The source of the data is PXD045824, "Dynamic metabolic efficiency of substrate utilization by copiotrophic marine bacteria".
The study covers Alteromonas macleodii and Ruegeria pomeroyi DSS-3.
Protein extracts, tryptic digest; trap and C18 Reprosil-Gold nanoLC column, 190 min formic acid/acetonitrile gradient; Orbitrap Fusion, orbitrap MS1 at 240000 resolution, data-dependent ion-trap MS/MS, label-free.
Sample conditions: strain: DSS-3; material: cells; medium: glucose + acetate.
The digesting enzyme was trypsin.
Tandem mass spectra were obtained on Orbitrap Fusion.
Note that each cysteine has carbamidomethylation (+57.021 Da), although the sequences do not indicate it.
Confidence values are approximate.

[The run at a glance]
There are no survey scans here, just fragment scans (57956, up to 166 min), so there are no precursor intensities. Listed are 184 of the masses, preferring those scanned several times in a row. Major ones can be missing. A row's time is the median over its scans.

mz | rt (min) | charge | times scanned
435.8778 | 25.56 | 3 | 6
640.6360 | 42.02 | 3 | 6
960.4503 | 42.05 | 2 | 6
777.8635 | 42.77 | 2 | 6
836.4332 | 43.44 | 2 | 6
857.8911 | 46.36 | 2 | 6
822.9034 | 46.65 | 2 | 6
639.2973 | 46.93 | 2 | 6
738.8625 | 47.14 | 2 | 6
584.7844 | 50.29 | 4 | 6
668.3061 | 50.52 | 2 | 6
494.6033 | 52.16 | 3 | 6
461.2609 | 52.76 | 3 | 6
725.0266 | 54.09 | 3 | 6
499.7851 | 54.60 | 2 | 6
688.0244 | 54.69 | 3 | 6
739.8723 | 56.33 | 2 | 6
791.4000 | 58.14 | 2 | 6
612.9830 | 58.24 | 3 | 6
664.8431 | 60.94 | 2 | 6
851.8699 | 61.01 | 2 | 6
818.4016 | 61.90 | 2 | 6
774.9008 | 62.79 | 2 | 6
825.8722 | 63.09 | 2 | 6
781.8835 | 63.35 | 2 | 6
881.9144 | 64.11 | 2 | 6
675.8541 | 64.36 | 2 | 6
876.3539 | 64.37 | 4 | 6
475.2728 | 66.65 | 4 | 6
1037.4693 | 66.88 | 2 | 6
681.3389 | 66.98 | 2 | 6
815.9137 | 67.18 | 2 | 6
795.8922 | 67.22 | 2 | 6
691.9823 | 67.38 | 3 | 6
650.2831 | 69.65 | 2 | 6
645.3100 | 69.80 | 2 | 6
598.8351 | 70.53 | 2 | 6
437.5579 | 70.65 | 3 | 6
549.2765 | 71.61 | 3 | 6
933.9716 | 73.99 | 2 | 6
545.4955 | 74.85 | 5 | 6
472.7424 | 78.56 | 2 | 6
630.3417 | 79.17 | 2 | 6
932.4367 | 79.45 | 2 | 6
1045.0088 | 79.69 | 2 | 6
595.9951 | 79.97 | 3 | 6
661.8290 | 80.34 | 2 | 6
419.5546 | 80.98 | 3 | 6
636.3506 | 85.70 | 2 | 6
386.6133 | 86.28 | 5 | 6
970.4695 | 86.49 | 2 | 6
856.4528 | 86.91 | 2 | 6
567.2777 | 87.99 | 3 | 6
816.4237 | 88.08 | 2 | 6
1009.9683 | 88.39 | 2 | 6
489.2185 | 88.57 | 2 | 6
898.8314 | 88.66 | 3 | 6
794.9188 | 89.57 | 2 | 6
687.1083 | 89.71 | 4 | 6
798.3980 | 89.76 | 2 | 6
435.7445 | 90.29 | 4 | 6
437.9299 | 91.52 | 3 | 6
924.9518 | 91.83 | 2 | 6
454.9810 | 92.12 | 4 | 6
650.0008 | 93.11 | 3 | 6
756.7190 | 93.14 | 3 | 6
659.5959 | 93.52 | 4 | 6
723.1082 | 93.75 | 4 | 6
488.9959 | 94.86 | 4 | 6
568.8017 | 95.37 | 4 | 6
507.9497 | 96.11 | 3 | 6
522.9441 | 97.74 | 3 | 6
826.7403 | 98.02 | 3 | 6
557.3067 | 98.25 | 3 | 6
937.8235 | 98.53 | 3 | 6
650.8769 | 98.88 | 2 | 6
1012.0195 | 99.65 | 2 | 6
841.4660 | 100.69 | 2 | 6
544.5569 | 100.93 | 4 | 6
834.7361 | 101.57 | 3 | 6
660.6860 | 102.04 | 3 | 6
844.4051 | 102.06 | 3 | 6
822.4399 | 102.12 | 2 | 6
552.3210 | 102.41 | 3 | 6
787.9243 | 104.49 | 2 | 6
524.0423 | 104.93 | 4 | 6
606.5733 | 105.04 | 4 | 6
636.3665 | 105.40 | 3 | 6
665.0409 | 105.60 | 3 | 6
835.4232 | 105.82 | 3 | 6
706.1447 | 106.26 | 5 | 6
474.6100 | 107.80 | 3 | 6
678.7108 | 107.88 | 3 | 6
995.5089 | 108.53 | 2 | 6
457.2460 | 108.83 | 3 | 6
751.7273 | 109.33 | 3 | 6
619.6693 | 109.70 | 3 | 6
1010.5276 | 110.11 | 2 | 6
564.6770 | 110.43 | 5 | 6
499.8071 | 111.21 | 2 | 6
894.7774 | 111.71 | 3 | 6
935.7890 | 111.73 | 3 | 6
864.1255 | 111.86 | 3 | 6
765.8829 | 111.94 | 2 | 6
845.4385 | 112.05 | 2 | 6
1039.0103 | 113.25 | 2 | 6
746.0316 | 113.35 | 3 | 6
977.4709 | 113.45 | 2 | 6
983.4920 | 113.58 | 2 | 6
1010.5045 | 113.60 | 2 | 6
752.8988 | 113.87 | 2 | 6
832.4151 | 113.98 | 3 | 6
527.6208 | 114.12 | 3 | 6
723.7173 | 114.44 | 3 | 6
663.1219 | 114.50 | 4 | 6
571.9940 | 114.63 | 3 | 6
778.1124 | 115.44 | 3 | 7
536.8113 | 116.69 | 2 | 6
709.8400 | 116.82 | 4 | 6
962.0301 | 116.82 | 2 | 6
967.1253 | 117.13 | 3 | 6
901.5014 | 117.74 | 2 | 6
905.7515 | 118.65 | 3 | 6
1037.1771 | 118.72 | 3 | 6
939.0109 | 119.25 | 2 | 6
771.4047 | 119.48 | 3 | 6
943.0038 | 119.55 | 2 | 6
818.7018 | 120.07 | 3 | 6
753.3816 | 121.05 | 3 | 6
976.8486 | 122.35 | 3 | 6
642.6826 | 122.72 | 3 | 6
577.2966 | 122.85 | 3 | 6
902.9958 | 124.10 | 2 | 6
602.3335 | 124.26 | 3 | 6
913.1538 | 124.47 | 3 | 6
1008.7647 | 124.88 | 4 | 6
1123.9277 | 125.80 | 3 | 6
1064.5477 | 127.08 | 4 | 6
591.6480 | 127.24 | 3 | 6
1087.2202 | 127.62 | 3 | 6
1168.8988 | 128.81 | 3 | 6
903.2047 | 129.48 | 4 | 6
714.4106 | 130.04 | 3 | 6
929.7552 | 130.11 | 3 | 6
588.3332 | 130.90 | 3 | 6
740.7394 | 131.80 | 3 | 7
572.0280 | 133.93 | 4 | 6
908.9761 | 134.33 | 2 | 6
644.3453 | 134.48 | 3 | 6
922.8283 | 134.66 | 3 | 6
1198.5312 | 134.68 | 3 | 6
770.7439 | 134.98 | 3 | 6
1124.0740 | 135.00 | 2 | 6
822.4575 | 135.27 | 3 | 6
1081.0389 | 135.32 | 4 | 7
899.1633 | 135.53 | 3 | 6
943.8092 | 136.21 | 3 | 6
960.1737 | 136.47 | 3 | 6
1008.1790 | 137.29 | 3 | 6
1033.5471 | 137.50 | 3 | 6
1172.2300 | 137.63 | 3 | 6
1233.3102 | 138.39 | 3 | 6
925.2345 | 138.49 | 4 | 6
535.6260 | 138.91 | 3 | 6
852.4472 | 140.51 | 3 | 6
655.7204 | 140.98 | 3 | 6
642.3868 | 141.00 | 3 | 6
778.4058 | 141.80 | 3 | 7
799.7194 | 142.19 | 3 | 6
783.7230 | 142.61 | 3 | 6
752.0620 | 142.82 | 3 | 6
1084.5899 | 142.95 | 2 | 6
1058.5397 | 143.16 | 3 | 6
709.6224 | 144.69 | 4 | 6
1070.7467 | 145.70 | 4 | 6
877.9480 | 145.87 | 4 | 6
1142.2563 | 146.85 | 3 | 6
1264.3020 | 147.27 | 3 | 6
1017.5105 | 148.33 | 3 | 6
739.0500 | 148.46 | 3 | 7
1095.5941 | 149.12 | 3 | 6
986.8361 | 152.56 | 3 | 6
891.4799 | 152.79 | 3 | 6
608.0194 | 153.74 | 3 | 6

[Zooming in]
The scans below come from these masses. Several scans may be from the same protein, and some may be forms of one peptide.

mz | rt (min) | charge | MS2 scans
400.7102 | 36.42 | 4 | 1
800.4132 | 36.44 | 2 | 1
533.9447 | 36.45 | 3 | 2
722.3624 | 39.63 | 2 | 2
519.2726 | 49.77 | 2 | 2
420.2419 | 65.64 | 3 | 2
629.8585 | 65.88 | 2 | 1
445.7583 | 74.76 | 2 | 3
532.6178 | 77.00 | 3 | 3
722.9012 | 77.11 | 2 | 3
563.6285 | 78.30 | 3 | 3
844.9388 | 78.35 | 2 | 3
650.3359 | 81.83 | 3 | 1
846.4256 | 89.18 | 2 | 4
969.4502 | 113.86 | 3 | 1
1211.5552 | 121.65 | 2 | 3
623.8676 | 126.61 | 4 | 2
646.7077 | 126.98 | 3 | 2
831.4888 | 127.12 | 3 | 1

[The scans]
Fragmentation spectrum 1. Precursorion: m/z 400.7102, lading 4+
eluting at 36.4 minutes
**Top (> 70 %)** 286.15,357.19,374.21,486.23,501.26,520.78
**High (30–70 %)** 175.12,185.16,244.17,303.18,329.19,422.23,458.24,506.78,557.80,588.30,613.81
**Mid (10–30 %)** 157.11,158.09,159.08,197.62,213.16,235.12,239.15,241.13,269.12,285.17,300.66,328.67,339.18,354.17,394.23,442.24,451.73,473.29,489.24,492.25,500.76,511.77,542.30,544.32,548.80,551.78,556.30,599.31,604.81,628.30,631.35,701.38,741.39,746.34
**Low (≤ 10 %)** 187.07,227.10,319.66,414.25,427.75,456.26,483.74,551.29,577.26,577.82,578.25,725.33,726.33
Proposed peptides:
* REAEIVRGEADAQR (firm)
Identified fragments:
- 175.12: y1
- 303.18: y2
- 374.21: y3
- 489.24: y4
- 746.34: y7
- 451.73: y8^2+
- 501.26: y9^2+
- 557.80: y10^2+
- 286.15: b2
- 357.19: b3
- 486.23: b4
- 599.31: b5
- 427.75: b7^2+
- 456.26: b8^2+
- 520.78: b9^2+
- 556.30: b10^2+
- 613.81: b11^2+
- 157.11: y1-H2O
- 158.09: y1-NH3
- 492.25: y9-H2O^2+
- 548.80: y10-H2O^2+
- 269.12: b2-NH3
- 339.18: b3-H2O
- 511.77: b9-H2O^2+
- 604.81: b11-H2O^2+
- 329.19: a3
- 458.24: a4
- 159.08: int(GE-CO)
- 185.16: int(IV-CO)
- 187.07: int(GE)
- 213.16: int(IV)
- 442.24: int(VRGE)

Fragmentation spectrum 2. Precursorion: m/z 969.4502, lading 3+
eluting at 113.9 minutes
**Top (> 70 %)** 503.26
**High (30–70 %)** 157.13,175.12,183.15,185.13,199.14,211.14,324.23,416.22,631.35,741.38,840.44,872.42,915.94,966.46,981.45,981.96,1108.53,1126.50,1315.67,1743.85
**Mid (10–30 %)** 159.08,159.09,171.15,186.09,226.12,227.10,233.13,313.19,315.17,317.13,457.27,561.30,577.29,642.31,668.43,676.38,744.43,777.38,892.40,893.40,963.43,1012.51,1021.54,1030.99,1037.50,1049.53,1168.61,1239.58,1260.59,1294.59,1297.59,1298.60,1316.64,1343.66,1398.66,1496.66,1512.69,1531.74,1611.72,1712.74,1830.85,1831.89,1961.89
Proposed peptides:
* ALQGGNSSMVMSPDSEFFNYLKSPSGR (firm)
Identified fragments:
- 175.12: y1
- 416.22: y4
- 503.26: y5
- 631.35: y6
- 744.43: y7
- 1021.54: y9
- 1168.61: y10
- 1315.67: y11
- 1531.74: y13
- 1743.85: y15
- 872.42: y15^2+
- 1830.85: y16
- 915.94: y16^2+
- 1961.89: y17
- 981.45: y17^2+
- 1030.99: y18^2+
- 1297.59: y24^2+
- 185.13: b2
- 313.19: b3
- 1294.59: b24^2+
- 157.13: a2
- 963.43: precursor-H2O^3+
- 186.09: int(QG)
- 981.96: y17^2+ iso1
Further peaks fit a co-eluting peptide: YPQSSVQVIGHTDSDGEAAYNQGLSER (3+), giving y5 561.30, y8 966.46, y9 1037.50, y10 1108.53, y14 1496.66, y16 1712.74

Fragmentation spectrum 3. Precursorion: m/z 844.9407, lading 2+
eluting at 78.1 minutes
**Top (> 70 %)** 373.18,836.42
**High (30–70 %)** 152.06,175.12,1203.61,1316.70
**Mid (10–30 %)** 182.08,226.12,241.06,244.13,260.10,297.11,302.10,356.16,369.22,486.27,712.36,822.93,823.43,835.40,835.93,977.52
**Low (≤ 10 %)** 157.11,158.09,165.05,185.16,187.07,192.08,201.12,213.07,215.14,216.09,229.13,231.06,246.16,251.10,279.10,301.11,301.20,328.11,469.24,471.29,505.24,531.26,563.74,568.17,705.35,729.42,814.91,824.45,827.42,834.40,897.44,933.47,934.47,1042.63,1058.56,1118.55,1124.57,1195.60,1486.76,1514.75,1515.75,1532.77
Proposed peptides:
* RTDLPEANLNATFAR (firm)
Identified fragments:
- 175.12: y1
- 246.16: y2
- 977.52: y9
- 1203.61: y11
- 1316.70: y12
- 1532.77: y14
- 373.18: b3
- 486.27: b4
- 712.36: b6
- 897.44: b8
- 1124.57: b10
- 1195.60: b11
- 1514.75: b14
- 157.11: y1-H2O
- 158.09: y1-NH3
- 229.13: y2-NH3
- 1515.75: y14-NH3
- 356.16: b3-NH3
- 469.24: b4-NH3
- 1486.76: a14
- 835.93: precursor-H2O^2+
- 836.42: precursor-NH3^2+

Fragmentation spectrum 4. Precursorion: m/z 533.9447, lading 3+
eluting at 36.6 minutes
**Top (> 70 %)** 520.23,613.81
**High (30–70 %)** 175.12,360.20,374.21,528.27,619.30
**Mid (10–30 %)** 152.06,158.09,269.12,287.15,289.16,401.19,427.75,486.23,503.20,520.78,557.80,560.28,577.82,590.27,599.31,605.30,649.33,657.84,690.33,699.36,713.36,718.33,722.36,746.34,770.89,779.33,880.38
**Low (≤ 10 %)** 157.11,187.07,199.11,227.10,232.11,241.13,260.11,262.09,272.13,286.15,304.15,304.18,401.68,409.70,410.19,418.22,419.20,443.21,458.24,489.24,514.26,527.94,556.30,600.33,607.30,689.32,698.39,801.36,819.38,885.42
The same neutral mass as scan 1, at another charge and at about the same time. Shared peaks include that scan's b9^2+, b10^2+, b11^2+, y1, y3, y4, y7 and y10^2+.
Proposed peptides:
* REAEIVRGEADAQR (firm)
Identified fragments:
- 175.12: y1
- 374.21: y3
- 489.24: y4
- 560.28: y5
- 689.32: y6
- 746.34: y7
- 557.80: y10^2+
- 657.84: y12^2+
- 722.36: y13^2+
- 286.15: b2
- 486.23: b4
- 599.31: b5
- 698.39: b6
- 427.75: b7^2+
- 520.78: b9^2+
- 556.30: b10^2+
- 613.81: b11^2+
- 649.33: b12^2+
- 713.36: b13^2+
- 157.11: y1-H2O
- 158.09: y1-NH3
- 885.42: y8-NH3
- 443.21: y8-NH3^2+
- 269.12: b2-NH3
- 605.30: b11-NH3^2+
- 458.24: a4
- 527.94: precursor-H2O^3+
- 528.27: precursor-NH3^3+
- 187.07: int(GE)

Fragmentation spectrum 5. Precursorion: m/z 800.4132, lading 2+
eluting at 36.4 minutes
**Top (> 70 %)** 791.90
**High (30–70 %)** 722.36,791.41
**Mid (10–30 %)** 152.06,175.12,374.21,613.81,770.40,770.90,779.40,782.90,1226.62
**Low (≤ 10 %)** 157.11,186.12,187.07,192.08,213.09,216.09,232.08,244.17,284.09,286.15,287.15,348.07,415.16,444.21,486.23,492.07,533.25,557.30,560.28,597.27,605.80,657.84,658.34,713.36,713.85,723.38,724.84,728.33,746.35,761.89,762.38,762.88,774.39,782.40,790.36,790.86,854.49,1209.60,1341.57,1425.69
Same neutral mass as scan 1, in a different charge state and at about the same time. Shared peaks include scan 1's b2, b4, b11^2+, y1, y3 and y7.
Proposed peptides:
* REAEIVRGEADAQR (firm)
Identified fragments:
- 175.12: y1
- 374.21: y3
- 560.28: y5
- 746.35: y7
- 657.84: y12^2+
- 722.36: y13^2+
- 286.15: b2
- 486.23: b4
- 854.49: b7
- 1226.62: b11
- 613.81: b11^2+
- 1425.69: b13
- 713.36: b13^2+
- 157.11: y1-H2O
- 728.33: y7-H2O
- 713.85: y13-NH3^2+
- 1209.60: b11-NH3
- 791.41: precursor-H2O^2+
- 791.90: precursor-NH3^2+
- 187.07: int(GE)
- 658.34: y12^2+ iso1

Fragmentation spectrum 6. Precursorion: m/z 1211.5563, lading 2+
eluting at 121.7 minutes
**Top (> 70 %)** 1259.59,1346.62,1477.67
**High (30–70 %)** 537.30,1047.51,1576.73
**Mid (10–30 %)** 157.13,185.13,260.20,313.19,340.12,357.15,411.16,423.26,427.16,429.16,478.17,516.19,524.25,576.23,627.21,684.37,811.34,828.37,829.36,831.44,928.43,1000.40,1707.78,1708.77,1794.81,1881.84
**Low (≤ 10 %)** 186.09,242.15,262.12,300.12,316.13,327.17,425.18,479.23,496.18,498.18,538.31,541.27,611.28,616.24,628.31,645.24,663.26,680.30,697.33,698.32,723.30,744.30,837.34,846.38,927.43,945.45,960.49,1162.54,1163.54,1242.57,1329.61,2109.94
Compared with scan 2, this peptide measures about 484.23 Da lighter. Shared peaks include scan 2's b2 and b3. Moved by the same mass: that scan's y7 to 260.20 (y2 here), y9 to 537.30 (y4 here), y10 to 684.37 (y5 here), y11 to 831.44 (y6 here), y13 to 1047.51 (y8 here).
Proposed peptides:
* ALQGGNSSMVMSPDSEFFNYLK (firm)
Identified fragments:
- 260.20: y2
- 423.26: y3
- 537.30: y4
- 684.37: y5
- 831.44: y6
- 960.49: y7
- 1047.51: y8
- 1162.54: y9
- 1259.59: y10
- 1346.62: y11
- 1477.67: y12
- 1576.73: y13
- 1707.78: y14
- 1794.81: y15
- 1881.84: y16
- 2109.94: y19
- 185.13: b2
- 313.19: b3
- 541.27: b6
- 628.31: b7
- 846.38: b9
- 945.45: b10
- 1329.61: y11-NH3
- 524.25: b6-NH3
- 611.28: b7-NH3
- 697.33: b8-H2O
- 828.37: b9-H2O
- 829.36: b9-NH3
- 927.43: b10-H2O
- 928.43: b10-NH3
- 157.13: a2
- 186.09: int(QG)
- 242.15: int(LQ)
- 262.12: int(FN)
- 300.12: int(SPD)
- 316.13: int(GGNS)
- 357.15: int(QGGN)
- 425.18: int(FNY)
- 429.16: int(PDSE)
- 576.23: int(PDSEF)
- 723.30: int(PDSEFF)
- 1163.54: y9 iso1
- 1708.77: y14 iso1

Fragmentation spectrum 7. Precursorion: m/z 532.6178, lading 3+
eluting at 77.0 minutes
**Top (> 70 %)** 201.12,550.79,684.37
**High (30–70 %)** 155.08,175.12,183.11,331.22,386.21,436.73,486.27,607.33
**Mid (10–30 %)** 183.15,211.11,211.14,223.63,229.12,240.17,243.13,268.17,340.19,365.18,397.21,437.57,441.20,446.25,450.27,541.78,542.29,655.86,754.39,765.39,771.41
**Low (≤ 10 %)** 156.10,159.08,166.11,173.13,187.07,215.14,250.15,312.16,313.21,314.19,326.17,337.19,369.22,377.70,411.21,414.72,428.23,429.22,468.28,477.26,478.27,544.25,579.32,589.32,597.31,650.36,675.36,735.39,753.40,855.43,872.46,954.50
Proposed peptides:
* EVGPLEVTPLDDRR (firm)
Identified fragments:
- 175.12: y1
- 331.22: y2
- 166.11: y2^2+
- 446.25: y3
- 223.63: y3^2+
- 771.41: y6
- 386.21: y6^2+
- 872.46: y7
- 436.73: y7^2+
- 486.27: y8^2+
- 550.79: y9^2+
- 607.33: y10^2+
- 655.86: y11^2+
- 437.57: y11^3+
- 684.37: y12^2+
- 229.12: b2
- 313.21: y2-H2O
- 314.19: y2-NH3
- 428.23: y3-H2O
- 429.22: y3-NH3
- 544.25: y4-NH3
- 753.40: y6-H2O
- 754.39: y6-NH3
- 377.70: y6-NH3^2+
- 855.43: y7-NH3
- 954.50: y8-NH3
- 477.26: y8-H2O^2+
- 541.78: y9-H2O^2+
- 675.36: y12-H2O^2+
- 211.11: b2-H2O
- 365.18: b4-H2O
- 478.27: b5-H2O
- 201.12: a2
- 155.08: int(GP)
- 183.15: int(PL-CO)
- 211.14: int(PL)
- 215.14: int(LE-CO)
- 243.13: int(LE)
- 268.17: int(GPL)
- 326.17: int(PLD)
- 340.19: int(PLE)
- 397.21: int(GPLE)
- 441.20: int(PLDD)

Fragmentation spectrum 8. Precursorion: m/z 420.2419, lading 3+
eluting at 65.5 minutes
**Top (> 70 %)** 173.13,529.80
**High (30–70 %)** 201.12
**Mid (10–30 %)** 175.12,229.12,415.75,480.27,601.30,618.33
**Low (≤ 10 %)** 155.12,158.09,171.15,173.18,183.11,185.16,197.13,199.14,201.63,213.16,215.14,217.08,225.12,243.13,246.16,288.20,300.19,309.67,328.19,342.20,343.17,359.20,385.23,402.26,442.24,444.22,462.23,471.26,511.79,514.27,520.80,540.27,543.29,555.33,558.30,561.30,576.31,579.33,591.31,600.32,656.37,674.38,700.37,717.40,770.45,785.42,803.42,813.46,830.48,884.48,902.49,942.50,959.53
Proposed peptides:
* TVVELVSEARR (firm)
Identified fragments:
- 175.12: y1
- 402.26: y3
- 201.63: y3^2+
- 618.33: y5
- 309.67: y5^2+
- 717.40: y6
- 359.20: y6^2+
- 830.48: y7
- 415.75: y7^2+
- 959.53: y8
- 480.27: y8^2+
- 529.80: y9^2+
- 579.33: y10^2+
- 201.12: b2
- 300.19: b3
- 158.09: y1-NH3
- 385.23: y3-NH3
- 514.27: y4-NH3
- 600.32: y5-H2O
- 601.30: y5-NH3
- 700.37: y6-NH3
- 813.46: y7-NH3
- 942.50: y8-NH3
- 471.26: y8-H2O^2+
- 520.80: y9-H2O^2+
- 183.11: b2-H2O
- 173.13: a2
- 171.15: int(VV-CO)
- 185.16: int(LV-CO)
- 199.14: int(VV)
- 213.16: int(LV)
- 215.14: int(EL-CO)
- 217.08: int(SE)
- 225.12: int(EL-H2O)
- 229.12: int(VE)
- 243.13: int(EL)
- 328.19: int(VVE)
- 342.20: int(VEL)
- 444.22: int(SEAR)

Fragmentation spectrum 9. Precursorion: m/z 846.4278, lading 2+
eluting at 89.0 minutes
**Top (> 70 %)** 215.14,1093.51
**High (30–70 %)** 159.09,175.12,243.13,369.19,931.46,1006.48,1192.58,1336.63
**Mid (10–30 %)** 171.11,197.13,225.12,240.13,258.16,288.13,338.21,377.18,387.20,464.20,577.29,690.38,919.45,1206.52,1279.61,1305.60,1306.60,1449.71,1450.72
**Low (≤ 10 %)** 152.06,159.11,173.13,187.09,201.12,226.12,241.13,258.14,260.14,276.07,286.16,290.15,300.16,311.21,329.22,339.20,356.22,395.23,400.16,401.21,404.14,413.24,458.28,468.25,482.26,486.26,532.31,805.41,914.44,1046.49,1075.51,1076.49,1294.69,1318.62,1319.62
Proposed peptides:
* EILGSVSSNDILSSDR (firm)
Identified fragments:
- 175.12: y1
- 290.15: y2
- 377.18: y3
- 577.29: y5
- 690.38: y6
- 805.41: y7
- 919.45: y8
- 1006.48: y9
- 1093.51: y10
- 1192.58: y11
- 1279.61: y12
- 1336.63: y13
- 1449.71: y14
- 243.13: b2
- 356.22: b3
- 413.24: b4
- 1075.51: y10-H2O
- 1076.49: y10-NH3
- 1318.62: y13-H2O
- 225.12: b2-H2O
- 338.21: b3-H2O
- 395.23: b4-H2O
- 482.26: b5-H2O
- 215.14: a2
- 171.11: int(LG)
- 173.13: int(LS-CO)
- 201.12: int(LS)
- 404.14: int(SSND)
- 1319.62: y13-H2O iso1
- 1450.72: y14 iso1

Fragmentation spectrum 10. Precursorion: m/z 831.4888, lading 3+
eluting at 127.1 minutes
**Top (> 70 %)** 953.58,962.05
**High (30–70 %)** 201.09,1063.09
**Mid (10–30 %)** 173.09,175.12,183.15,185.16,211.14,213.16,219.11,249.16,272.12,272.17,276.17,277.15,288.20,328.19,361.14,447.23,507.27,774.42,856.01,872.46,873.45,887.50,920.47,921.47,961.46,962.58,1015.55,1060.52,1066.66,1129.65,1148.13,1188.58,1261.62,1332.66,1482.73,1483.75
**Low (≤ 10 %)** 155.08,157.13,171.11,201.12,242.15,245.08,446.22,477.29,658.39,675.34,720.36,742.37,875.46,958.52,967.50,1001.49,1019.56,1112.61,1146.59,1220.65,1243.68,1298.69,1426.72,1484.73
Proposed peptides:
* VIDVKEEPGLAFKIPLIQEVVR (good)
Identified fragments:
- 175.12: y1
- 953.58: y8
- 477.29: y8^2+
- 1066.66: y9
- 213.16: b2
- 328.19: b3
- 967.50: b9
- 1298.69: b12
- 185.16: a2
- 242.15: int(GLA)

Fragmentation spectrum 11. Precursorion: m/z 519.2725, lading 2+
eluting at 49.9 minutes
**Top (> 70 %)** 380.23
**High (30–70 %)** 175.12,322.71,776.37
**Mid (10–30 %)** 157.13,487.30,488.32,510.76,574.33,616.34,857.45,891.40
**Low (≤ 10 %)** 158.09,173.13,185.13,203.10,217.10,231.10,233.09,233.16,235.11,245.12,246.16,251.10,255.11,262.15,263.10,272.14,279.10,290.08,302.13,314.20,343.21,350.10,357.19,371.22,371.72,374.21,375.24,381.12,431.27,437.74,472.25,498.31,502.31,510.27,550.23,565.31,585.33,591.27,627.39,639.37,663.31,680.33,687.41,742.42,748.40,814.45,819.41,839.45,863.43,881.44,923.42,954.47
Proposed peptides:
* YDDRILSR (firm)
Identified fragments:
- 175.12: y1
- 262.15: y2
- 375.24: y3
- 488.32: y4
- 322.71: y5^2+
- 380.23: y6^2+
- 437.74: y7^2+
- 279.10: b2
- 550.23: b4
- 663.31: b5
- 863.43: b7
- 158.09: y1-NH3
- 245.12: y2-NH3
- 627.39: y5-NH3
- 314.20: y5-NH3^2+
- 742.42: y6-NH3
- 371.22: y6-H2O^2+
- 371.72: y6-NH3^2+
- 857.45: y7-NH3
- 251.10: a2
- 510.27: precursor-H2O^2+
- 510.76: precursor-NH3^2+
- 272.14: int(DR)
Further peaks fit a co-eluting peptide: FDCEIQAR (2+), giving y2 246.16, b2 263.10, y3 374.21, y4 487.30, y5 616.34, y6 776.37, y7 891.40

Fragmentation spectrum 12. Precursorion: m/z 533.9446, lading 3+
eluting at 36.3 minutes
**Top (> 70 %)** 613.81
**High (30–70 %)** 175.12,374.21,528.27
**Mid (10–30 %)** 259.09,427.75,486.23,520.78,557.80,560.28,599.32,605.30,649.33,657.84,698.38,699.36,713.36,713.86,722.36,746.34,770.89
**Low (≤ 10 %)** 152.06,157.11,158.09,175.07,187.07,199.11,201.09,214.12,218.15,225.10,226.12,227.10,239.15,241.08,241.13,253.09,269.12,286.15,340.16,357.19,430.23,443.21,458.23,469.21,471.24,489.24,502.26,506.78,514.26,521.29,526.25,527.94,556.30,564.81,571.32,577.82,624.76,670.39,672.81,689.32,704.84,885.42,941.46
The same neutral mass as scan 5, in a different charge state and at about the same time. Recurring here: that scan's b11^2+, b13^2+, y1, y3, y5, y7, y12^2+ and y13^2+.
Proposed peptides:
* REAEIVRGEADAQR (firm)
Identified fragments:
- 175.12: y1
- 374.21: y3
- 489.24: y4
- 560.28: y5
- 689.32: y6
- 746.34: y7
- 557.80: y10^2+
- 657.84: y12^2+
- 722.36: y13^2+
- 286.15: b2
- 357.19: b3
- 486.23: b4
- 599.32: b5
- 698.38: b6
- 427.75: b7^2+
- 520.78: b9^2+
- 556.30: b10^2+
- 613.81: b11^2+
- 649.33: b12^2+
- 713.36: b13^2+
- 157.11: y1-H2O
- 158.09: y1-NH3
- 885.42: y8-NH3
- 443.21: y8-NH3^2+
- 713.86: y13-NH3^2+
- 269.12: b2-NH3
- 340.16: b3-NH3
- 469.21: b4-NH3
- 605.30: b11-NH3^2+
- 704.84: b13-NH3^2+
- 458.23: a4
- 571.32: a5
- 527.94: precursor-H2O^3+
- 528.27: precursor-NH3^3+
- 187.07: int(GE)
- 201.09: int(EA)

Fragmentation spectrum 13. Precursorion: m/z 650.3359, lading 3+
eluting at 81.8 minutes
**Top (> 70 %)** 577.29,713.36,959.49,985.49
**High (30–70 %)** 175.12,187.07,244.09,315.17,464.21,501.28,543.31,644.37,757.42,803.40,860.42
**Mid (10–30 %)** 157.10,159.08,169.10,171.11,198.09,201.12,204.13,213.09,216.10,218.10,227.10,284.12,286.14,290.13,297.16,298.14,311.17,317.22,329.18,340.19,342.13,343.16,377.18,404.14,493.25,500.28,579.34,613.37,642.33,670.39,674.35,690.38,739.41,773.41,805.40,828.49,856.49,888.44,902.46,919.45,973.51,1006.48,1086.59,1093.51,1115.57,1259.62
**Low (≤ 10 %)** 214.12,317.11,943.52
Relative to scan 9, this peptide measures about 257.14 Da heavier. Recurring here: that scan's y1, y3, y5, y6, y7, y8, y9 and y10. Moved by the same mass: scan 9's b2 to 500.28 (b4 here), b3 to 613.37 (b5 here), b4 to 670.39 (b6 here).
Proposed peptides:
* TREILGSVSSNDILSSDR (firm)
Identified fragments:
- 175.12: y1
- 377.18: y3
- 464.21: y4
- 577.29: y5
- 690.38: y6
- 805.40: y7
- 919.45: y8
- 1006.48: y9
- 1093.51: y10
- 500.28: b4
- 613.37: b5
- 670.39: b6
- 757.42: b7
- 856.49: b8
- 943.52: b9
- 1259.62: b12
- 739.41: b7-H2O
- 828.49: a8
- 317.11: int(SND)
- 404.14: int(SSND)
Further peaks fit a co-eluting peptide: GEGVGVEMPELGK (2+), giving b2 187.07, y2 204.13, b3 244.09, y3 317.22, b4 343.16, y5 543.31, y6 674.35, y7 803.40, y8 902.46, y9 959.49, y11 1115.57

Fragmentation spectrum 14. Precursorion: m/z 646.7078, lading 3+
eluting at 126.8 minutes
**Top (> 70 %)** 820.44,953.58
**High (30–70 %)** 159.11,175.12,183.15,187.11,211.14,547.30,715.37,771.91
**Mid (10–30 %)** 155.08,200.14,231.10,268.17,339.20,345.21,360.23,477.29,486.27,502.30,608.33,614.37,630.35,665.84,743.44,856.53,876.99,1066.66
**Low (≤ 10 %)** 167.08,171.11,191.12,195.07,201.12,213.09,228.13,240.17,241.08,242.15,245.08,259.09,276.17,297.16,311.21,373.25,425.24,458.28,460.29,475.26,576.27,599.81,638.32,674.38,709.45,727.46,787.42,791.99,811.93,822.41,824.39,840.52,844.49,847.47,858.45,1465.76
Compared with scan 10, this peptide measures about 554.34 Da lighter. The peaks in common include scan 10's y1, y8, y8^2+ and y9.
Proposed peptides:
* EEPGLAFKIPLIQEVVR (firm)
Identified fragments:
- 175.12: y1
- 373.25: y3
- 502.30: y4
- 630.35: y5
- 743.44: y6
- 856.53: y7
- 953.58: y8
- 477.29: y8^2+
- 1066.66: y9
- 791.99: y14^2+
- 840.52: y15^2+
- 259.09: b2
- 241.08: b2-H2O
- 231.10: a2
- 242.15: int(GLA)
- 268.17: int(PGL)
- 339.20: int(PGLA)
- 460.29: int(LAFK)
- 486.27: int(PGLAF)
- 614.37: int(PGLAFK)
Further peaks fit a co-eluting peptide: IGHGQVIDHMFLDGLEDAYDKGR (4+), giving b2 171.11, y3 360.23, y4 475.26, y5 638.32, y7 824.39

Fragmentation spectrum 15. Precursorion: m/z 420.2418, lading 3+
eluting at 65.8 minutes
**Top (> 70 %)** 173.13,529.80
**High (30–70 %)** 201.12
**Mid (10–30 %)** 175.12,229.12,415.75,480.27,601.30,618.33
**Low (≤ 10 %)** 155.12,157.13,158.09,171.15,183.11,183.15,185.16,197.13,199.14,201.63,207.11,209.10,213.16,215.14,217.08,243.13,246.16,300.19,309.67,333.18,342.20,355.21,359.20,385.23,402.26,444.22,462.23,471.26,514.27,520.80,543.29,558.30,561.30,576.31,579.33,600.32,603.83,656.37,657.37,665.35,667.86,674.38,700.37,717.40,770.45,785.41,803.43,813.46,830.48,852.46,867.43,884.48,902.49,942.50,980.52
The same precursor as scan 8 and at about the same time. Recurring here: scan 8's y5^2+, y6, y6^2+, y7, y7^2+, y8^2+, y9^2+ and y10^2+.
Proposed peptides:
* TVVELVSEARR (firm)
Identified fragments:
- 175.12: y1
- 402.26: y3
- 201.63: y3^2+
- 618.33: y5
- 309.67: y5^2+
- 717.40: y6
- 359.20: y6^2+
- 830.48: y7
- 415.75: y7^2+
- 480.27: y8^2+
- 529.80: y9^2+
- 579.33: y10^2+
- 201.12: b2
- 300.19: b3
- 158.09: y1-NH3
- 385.23: y3-NH3
- 514.27: y4-NH3
- 600.32: y5-H2O
- 601.30: y5-NH3
- 700.37: y6-NH3
- 813.46: y7-NH3
- 942.50: y8-NH3
- 471.26: y8-H2O^2+
- 520.80: y9-H2O^2+
- 183.11: b2-H2O
- 173.13: a2
- 171.15: int(VV-CO)
- 185.16: int(LV-CO)
- 199.14: int(VV)
- 213.16: int(LV)
- 215.14: int(EL-CO)
- 217.08: int(SE)
- 229.12: int(VE)
- 243.13: int(EL)
- 342.20: int(VEL)
- 444.22: int(SEAR)

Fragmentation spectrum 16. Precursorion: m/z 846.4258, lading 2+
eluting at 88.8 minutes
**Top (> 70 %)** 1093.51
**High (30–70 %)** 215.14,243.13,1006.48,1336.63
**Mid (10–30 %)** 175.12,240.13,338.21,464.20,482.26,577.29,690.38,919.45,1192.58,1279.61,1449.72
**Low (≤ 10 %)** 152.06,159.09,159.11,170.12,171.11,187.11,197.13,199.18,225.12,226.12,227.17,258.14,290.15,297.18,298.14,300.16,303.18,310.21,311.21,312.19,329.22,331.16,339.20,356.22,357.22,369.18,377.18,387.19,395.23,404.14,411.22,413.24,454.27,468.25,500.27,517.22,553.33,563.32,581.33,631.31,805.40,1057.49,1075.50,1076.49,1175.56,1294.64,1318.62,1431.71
Same precursor as scan 9 and at about the same time. The peaks in common include scan 9's y7, y8, y9, y10, y11, y12, y13 and y14.
Proposed peptides:
* EILGSVSSNDILSSDR (firm)
Identified fragments:
- 175.12: y1
- 290.15: y2
- 377.18: y3
- 577.29: y5
- 690.38: y6
- 805.40: y7
- 919.45: y8
- 1006.48: y9
- 1093.51: y10
- 1192.58: y11
- 1279.61: y12
- 1336.63: y13
- 1449.72: y14
- 243.13: b2
- 356.22: b3
- 413.24: b4
- 500.27: b5
- 1075.50: y10-H2O
- 1076.49: y10-NH3
- 1175.56: y11-NH3
- 631.31: y12-H2O^2+
- 1318.62: y13-H2O
- 1431.71: y14-H2O
- 225.12: b2-H2O
- 338.21: b3-H2O
- 395.23: b4-H2O
- 482.26: b5-H2O
- 581.33: b6-H2O
- 215.14: a2
- 159.11: int(SV-CO)
- 171.11: int(LG)
- 187.11: int(SV)
- 199.18: int(IL-CO)
- 227.17: int(IL)
- 240.13: int(LGS-H2O)
- 258.14: int(LGS)
- 331.16: int(GSVS)
- 357.22: int(LGSV)
- 404.14: int(SSND)

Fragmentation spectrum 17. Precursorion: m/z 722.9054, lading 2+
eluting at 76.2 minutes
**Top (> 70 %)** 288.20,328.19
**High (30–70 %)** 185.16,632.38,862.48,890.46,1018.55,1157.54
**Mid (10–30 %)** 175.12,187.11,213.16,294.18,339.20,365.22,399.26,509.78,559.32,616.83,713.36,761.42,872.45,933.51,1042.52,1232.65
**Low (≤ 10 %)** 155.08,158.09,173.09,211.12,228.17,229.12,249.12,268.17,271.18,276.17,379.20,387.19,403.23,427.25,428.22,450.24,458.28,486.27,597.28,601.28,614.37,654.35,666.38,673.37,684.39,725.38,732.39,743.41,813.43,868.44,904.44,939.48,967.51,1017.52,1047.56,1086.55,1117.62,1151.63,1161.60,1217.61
Compared with scan 10, this peptide measures about 1047.65 Da lighter. Shared peaks include that scan's b2, b3 and b9.
Proposed peptides:
* VIDVKEEPGLAFK (firm)
Identified fragments:
- 294.18: y2
- 365.22: y3
- 632.38: y6
- 761.42: y7
- 890.46: y8
- 1018.55: y9
- 509.78: y9^2+
- 1117.62: y10
- 559.32: y10^2+
- 1232.65: y11
- 616.83: y11^2+
- 673.37: y12^2+
- 213.16: b2
- 328.19: b3
- 427.25: b4
- 684.39: b6
- 813.43: b7
- 967.51: b9
- 1151.63: b11
- 276.17: y2-H2O
- 743.41: y7-H2O
- 872.45: y8-H2O
- 666.38: b6-H2O
- 185.16: a2
- 399.26: a4
- 155.08: int(PG)
- 228.17: int(VK)
- 229.12: int(ID)
- 268.17: int(PGL)
- 339.20: int(PGLA)
- 387.19: int(KEE)
- 486.27: int(PGLAF)

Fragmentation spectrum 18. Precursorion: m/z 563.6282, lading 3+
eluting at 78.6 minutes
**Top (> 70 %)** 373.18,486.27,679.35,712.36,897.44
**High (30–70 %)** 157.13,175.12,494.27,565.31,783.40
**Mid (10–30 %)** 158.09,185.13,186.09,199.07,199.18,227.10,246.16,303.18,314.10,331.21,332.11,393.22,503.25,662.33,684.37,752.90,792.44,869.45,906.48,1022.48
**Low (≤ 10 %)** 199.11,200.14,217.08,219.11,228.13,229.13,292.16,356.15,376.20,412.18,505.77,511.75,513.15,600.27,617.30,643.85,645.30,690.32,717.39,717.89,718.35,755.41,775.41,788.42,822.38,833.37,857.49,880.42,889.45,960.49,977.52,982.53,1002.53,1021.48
Same neutral mass as scan 3, at another charge and at about the same time. Recurring here: that scan's b3, b4, b6, b8, y1, y2 and y9.
Proposed peptides:
* RTDLPEANLNATFAR (firm)
Identified fragments:
- 175.12: y1
- 246.16: y2
- 393.22: y3
- 494.27: y4
- 565.31: y5
- 679.35: y6
- 792.44: y7
- 906.48: y8
- 977.52: y9
- 373.18: b3
- 486.27: b4
- 292.16: b5^2+
- 712.36: b6
- 783.40: b7
- 897.44: b8
- 505.77: b9^2+
- 158.09: y1-NH3
- 229.13: y2-NH3
- 376.20: y3-NH3
- 662.33: y6-NH3
- 775.41: y7-NH3
- 889.45: y8-NH3
- 960.49: y9-NH3
- 356.15: b3-NH3
- 880.42: b8-NH3
- 684.37: a6
- 755.41: a7
- 869.45: a8
- 186.09: int(AN)
- 199.07: int(TD-H2O)
- 199.11: int(PE-CO)
- 200.14: int(NL-CO)
- 217.08: int(TD)
- 219.11: int(FA)
- 227.10: int(PE)
- 228.13: int(NL)
- 412.18: int(PEAN)

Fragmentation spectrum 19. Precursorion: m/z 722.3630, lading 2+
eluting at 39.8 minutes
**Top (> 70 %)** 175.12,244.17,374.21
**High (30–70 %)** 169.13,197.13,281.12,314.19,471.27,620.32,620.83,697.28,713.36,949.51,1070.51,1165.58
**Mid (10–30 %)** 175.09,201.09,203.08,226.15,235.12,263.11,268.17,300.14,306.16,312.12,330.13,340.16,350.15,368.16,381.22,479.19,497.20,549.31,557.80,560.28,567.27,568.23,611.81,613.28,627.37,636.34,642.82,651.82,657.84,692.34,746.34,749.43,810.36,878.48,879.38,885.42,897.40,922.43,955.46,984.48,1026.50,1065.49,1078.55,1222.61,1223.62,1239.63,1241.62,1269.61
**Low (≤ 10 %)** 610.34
Relative to scan 1, the neutral mass is about 156.10 Da lighter. Recurring here: that scan's y1, y3, y7 and y10^2+. Shifted by that mass: scan 1's b3 to 201.09 (b2 here), b4 to 330.13 (b3 here).
Proposed peptides:
* EAEIVRGEADAQR (firm)
Identified fragments:
- 175.12: y1
- 374.21: y3
- 560.28: y5
- 746.34: y7
- 557.80: y10^2+
- 657.84: y12^2+
- 201.09: b2
- 330.13: b3
- 1070.51: b10
- 1269.61: b12
- 885.42: y8-NH3
- 984.48: y9-NH3
- 312.12: b3-H2O
- 713.36: precursor-H2O^2+

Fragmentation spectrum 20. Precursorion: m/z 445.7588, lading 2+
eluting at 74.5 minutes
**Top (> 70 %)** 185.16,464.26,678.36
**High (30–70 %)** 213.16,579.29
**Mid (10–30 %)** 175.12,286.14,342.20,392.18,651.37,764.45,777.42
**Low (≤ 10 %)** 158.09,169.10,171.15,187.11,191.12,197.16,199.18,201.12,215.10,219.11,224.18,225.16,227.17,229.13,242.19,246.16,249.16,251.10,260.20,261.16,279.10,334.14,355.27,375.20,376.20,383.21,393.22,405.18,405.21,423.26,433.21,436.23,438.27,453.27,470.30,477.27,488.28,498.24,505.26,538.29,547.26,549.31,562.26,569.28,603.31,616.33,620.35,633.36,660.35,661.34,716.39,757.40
Proposed peptides:
* LVVDAFAR (firm)
Identified fragments:
- 175.12: y1
- 246.16: y2
- 393.22: y3
- 464.26: y4
- 579.29: y5
- 678.36: y6
- 777.42: y7
- 213.16: b2
- 716.39: b7
- 158.09: y1-NH3
- 229.13: y2-NH3
- 376.20: y3-NH3
- 562.26: y5-NH3
- 661.34: y6-NH3
- 185.16: a2
- 187.11: int(VD-CO)
- 191.12: int(AF-CO)
- 215.10: int(VD)
- 219.11: int(AF)
- 286.14: int(VDA)
- 334.14: int(DAF)
- 405.18: int(DAFA)
- 433.21: int(VDAF)
Further peaks fit a co-eluting peptide: LAHNLAIDLAER (3+), giving y3 375.20, b4 436.23, y4 488.28, b5 549.31, y5 603.31, b6 620.35

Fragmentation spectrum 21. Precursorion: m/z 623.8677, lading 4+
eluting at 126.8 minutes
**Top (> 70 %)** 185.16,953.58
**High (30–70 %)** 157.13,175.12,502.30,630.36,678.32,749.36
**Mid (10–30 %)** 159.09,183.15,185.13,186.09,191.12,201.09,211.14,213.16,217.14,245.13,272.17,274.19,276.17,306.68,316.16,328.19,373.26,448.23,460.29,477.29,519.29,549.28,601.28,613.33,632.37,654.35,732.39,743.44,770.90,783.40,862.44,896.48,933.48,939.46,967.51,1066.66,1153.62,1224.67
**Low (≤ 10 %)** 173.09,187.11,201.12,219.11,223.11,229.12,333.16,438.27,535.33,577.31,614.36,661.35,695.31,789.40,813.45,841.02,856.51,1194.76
Same neutral mass as scan 10, at another charge and at about the same time. Shared peaks include scan 10's b2, b3, b9, y1, y8, y8^2+ and y9.
Proposed peptides:
* VIDVKEEPGLAFKIPLIQEVVR (firm)
Identified fragments:
- 175.12: y1
- 274.19: y2
- 373.26: y3
- 502.30: y4
- 630.36: y5
- 743.44: y6
- 953.58: y8
- 477.29: y8^2+
- 1066.66: y9
- 1194.76: y10
- 213.16: b2
- 328.19: b3
- 967.51: b9
- 613.33: y5-NH3
- 306.68: y5-H2O^2+
- 185.16: a2
- 157.13: int(LA-CO)
- 183.15: int(IP-CO)
- 185.13: int(LA)
- 191.12: int(AF-CO)
- 201.12: int(ID-CO)
- 211.14: int(IP)
- 219.11: int(AF)
- 229.12: int(ID)
- 276.17: int(FK)
- 460.29: int(LAFK)

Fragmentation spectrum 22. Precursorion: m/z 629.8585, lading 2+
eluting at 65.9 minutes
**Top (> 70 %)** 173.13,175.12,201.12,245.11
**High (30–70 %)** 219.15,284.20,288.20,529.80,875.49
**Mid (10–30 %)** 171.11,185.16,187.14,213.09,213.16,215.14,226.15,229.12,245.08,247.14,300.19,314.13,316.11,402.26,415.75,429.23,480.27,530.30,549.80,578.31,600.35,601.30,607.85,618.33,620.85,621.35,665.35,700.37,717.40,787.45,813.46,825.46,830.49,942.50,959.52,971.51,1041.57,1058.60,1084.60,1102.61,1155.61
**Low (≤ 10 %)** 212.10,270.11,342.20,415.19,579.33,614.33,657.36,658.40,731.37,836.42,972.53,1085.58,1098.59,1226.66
Same neutral mass as scan 15, at another charge and at about the same time. Shared peaks include scan 15's y1, y3, y5, y6, y7, y7^2+, y8^2+ and y9^2+.
Proposed peptides:
* TVVELVSEARR (firm)
Identified fragments:
- 175.12: y1
- 402.26: y3
- 618.33: y5
- 717.40: y6
- 830.49: y7
- 415.75: y7^2+
- 959.52: y8
- 480.27: y8^2+
- 1058.60: y9
- 529.80: y9^2+
- 201.12: b2
- 300.19: b3
- 429.23: b4
- 1084.60: b10
- 601.30: y5-NH3
- 700.37: y6-NH3
- 813.46: y7-NH3
- 942.50: y8-NH3
- 1041.57: y9-NH3
- 173.13: a2
- 620.85: precursor-H2O^2+
- 185.16: int(LV-CO)
- 213.16: int(LV)
- 229.12: int(VE)
- 342.20: int(VEL)
- 621.35: precursor-H2O^2+ iso1

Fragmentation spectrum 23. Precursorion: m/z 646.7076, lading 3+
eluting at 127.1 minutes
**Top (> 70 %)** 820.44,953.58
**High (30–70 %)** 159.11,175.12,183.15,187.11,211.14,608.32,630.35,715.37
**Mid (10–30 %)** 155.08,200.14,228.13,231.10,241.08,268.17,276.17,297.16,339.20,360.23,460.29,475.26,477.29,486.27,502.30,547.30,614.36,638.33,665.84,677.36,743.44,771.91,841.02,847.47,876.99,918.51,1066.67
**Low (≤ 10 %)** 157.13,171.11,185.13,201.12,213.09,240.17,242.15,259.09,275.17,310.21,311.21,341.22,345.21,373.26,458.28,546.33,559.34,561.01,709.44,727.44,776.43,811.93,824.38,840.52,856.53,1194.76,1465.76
The same precursor as scan 14 and at about the same time. Recurring here: that scan's y4, y5, y6, y7, y8, y8^2+, y9 and y15^2+.
Proposed peptides:
* EEPGLAFKIPLIQEVVR (firm)
Identified fragments:
- 175.12: y1
- 373.26: y3
- 502.30: y4
- 630.35: y5
- 743.44: y6
- 856.53: y7
- 953.58: y8
- 477.29: y8^2+
- 1066.67: y9
- 1194.76: y10
- 840.52: y15^2+
- 259.09: b2
- 241.08: b2-H2O
- 231.10: a2
- 242.15: int(GLA)
- 268.17: int(PGL)
- 339.20: int(PGLA)
- 460.29: int(LAFK)
- 486.27: int(PGLAF)
- 841.02: y15^2+ iso1

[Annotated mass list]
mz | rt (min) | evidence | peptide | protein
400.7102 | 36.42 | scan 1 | REAEIVRGEADAQR | hflC
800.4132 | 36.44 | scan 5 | REAEIVRGEADAQR | hflC
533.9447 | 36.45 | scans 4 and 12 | REAEIVRGEADAQR | hflC
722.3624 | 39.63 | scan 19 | EAEIVRGEADAQR | hflC
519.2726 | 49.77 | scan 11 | YDDRILSR | hflC
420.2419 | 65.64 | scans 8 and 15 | TVVELVSEARR | hflC
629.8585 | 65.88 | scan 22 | TVVELVSEARR | hflC
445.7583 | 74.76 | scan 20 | LVVDAFAR | hflC
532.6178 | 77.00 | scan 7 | EVGPLEVTPLDDRR | hflC
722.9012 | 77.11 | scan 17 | VIDVKEEPGLAFK | hflC
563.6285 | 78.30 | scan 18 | RTDLPEANLNATFAR | hflC
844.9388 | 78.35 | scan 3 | RTDLPEANLNATFAR | hflC
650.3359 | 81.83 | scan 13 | TREILGSVSSNDILSSDR | hflC
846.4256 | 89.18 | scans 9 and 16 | EILGSVSSNDILSSDR | hflC
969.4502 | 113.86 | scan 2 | ALQGGNSSMVMSPDSEFFNYLKSPSGR | hflC
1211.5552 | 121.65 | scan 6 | ALQGGNSSMVMSPDSEFFNYLK | hflC
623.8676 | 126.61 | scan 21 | VIDVKEEPGLAFKIPLIQEVVR | hflC
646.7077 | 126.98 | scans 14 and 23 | EEPGLAFKIPLIQEVVR | hflC
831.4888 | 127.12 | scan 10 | VIDVKEEPGLAFKIPLIQEVVR | hflC

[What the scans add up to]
- Scans 1, 2, 3, 4, 5, 6, 7, 8, 9, 10, 11, 12, 13, 14, 15, 16, 17, 18, 19, 20, 21, 22 and 23: 14 peptides of Protein HflC (hflC, Q5LTT2). These scans cover residues 39-90, 123-140, 169-183, 213-236 and 263-289 of its 291 residues.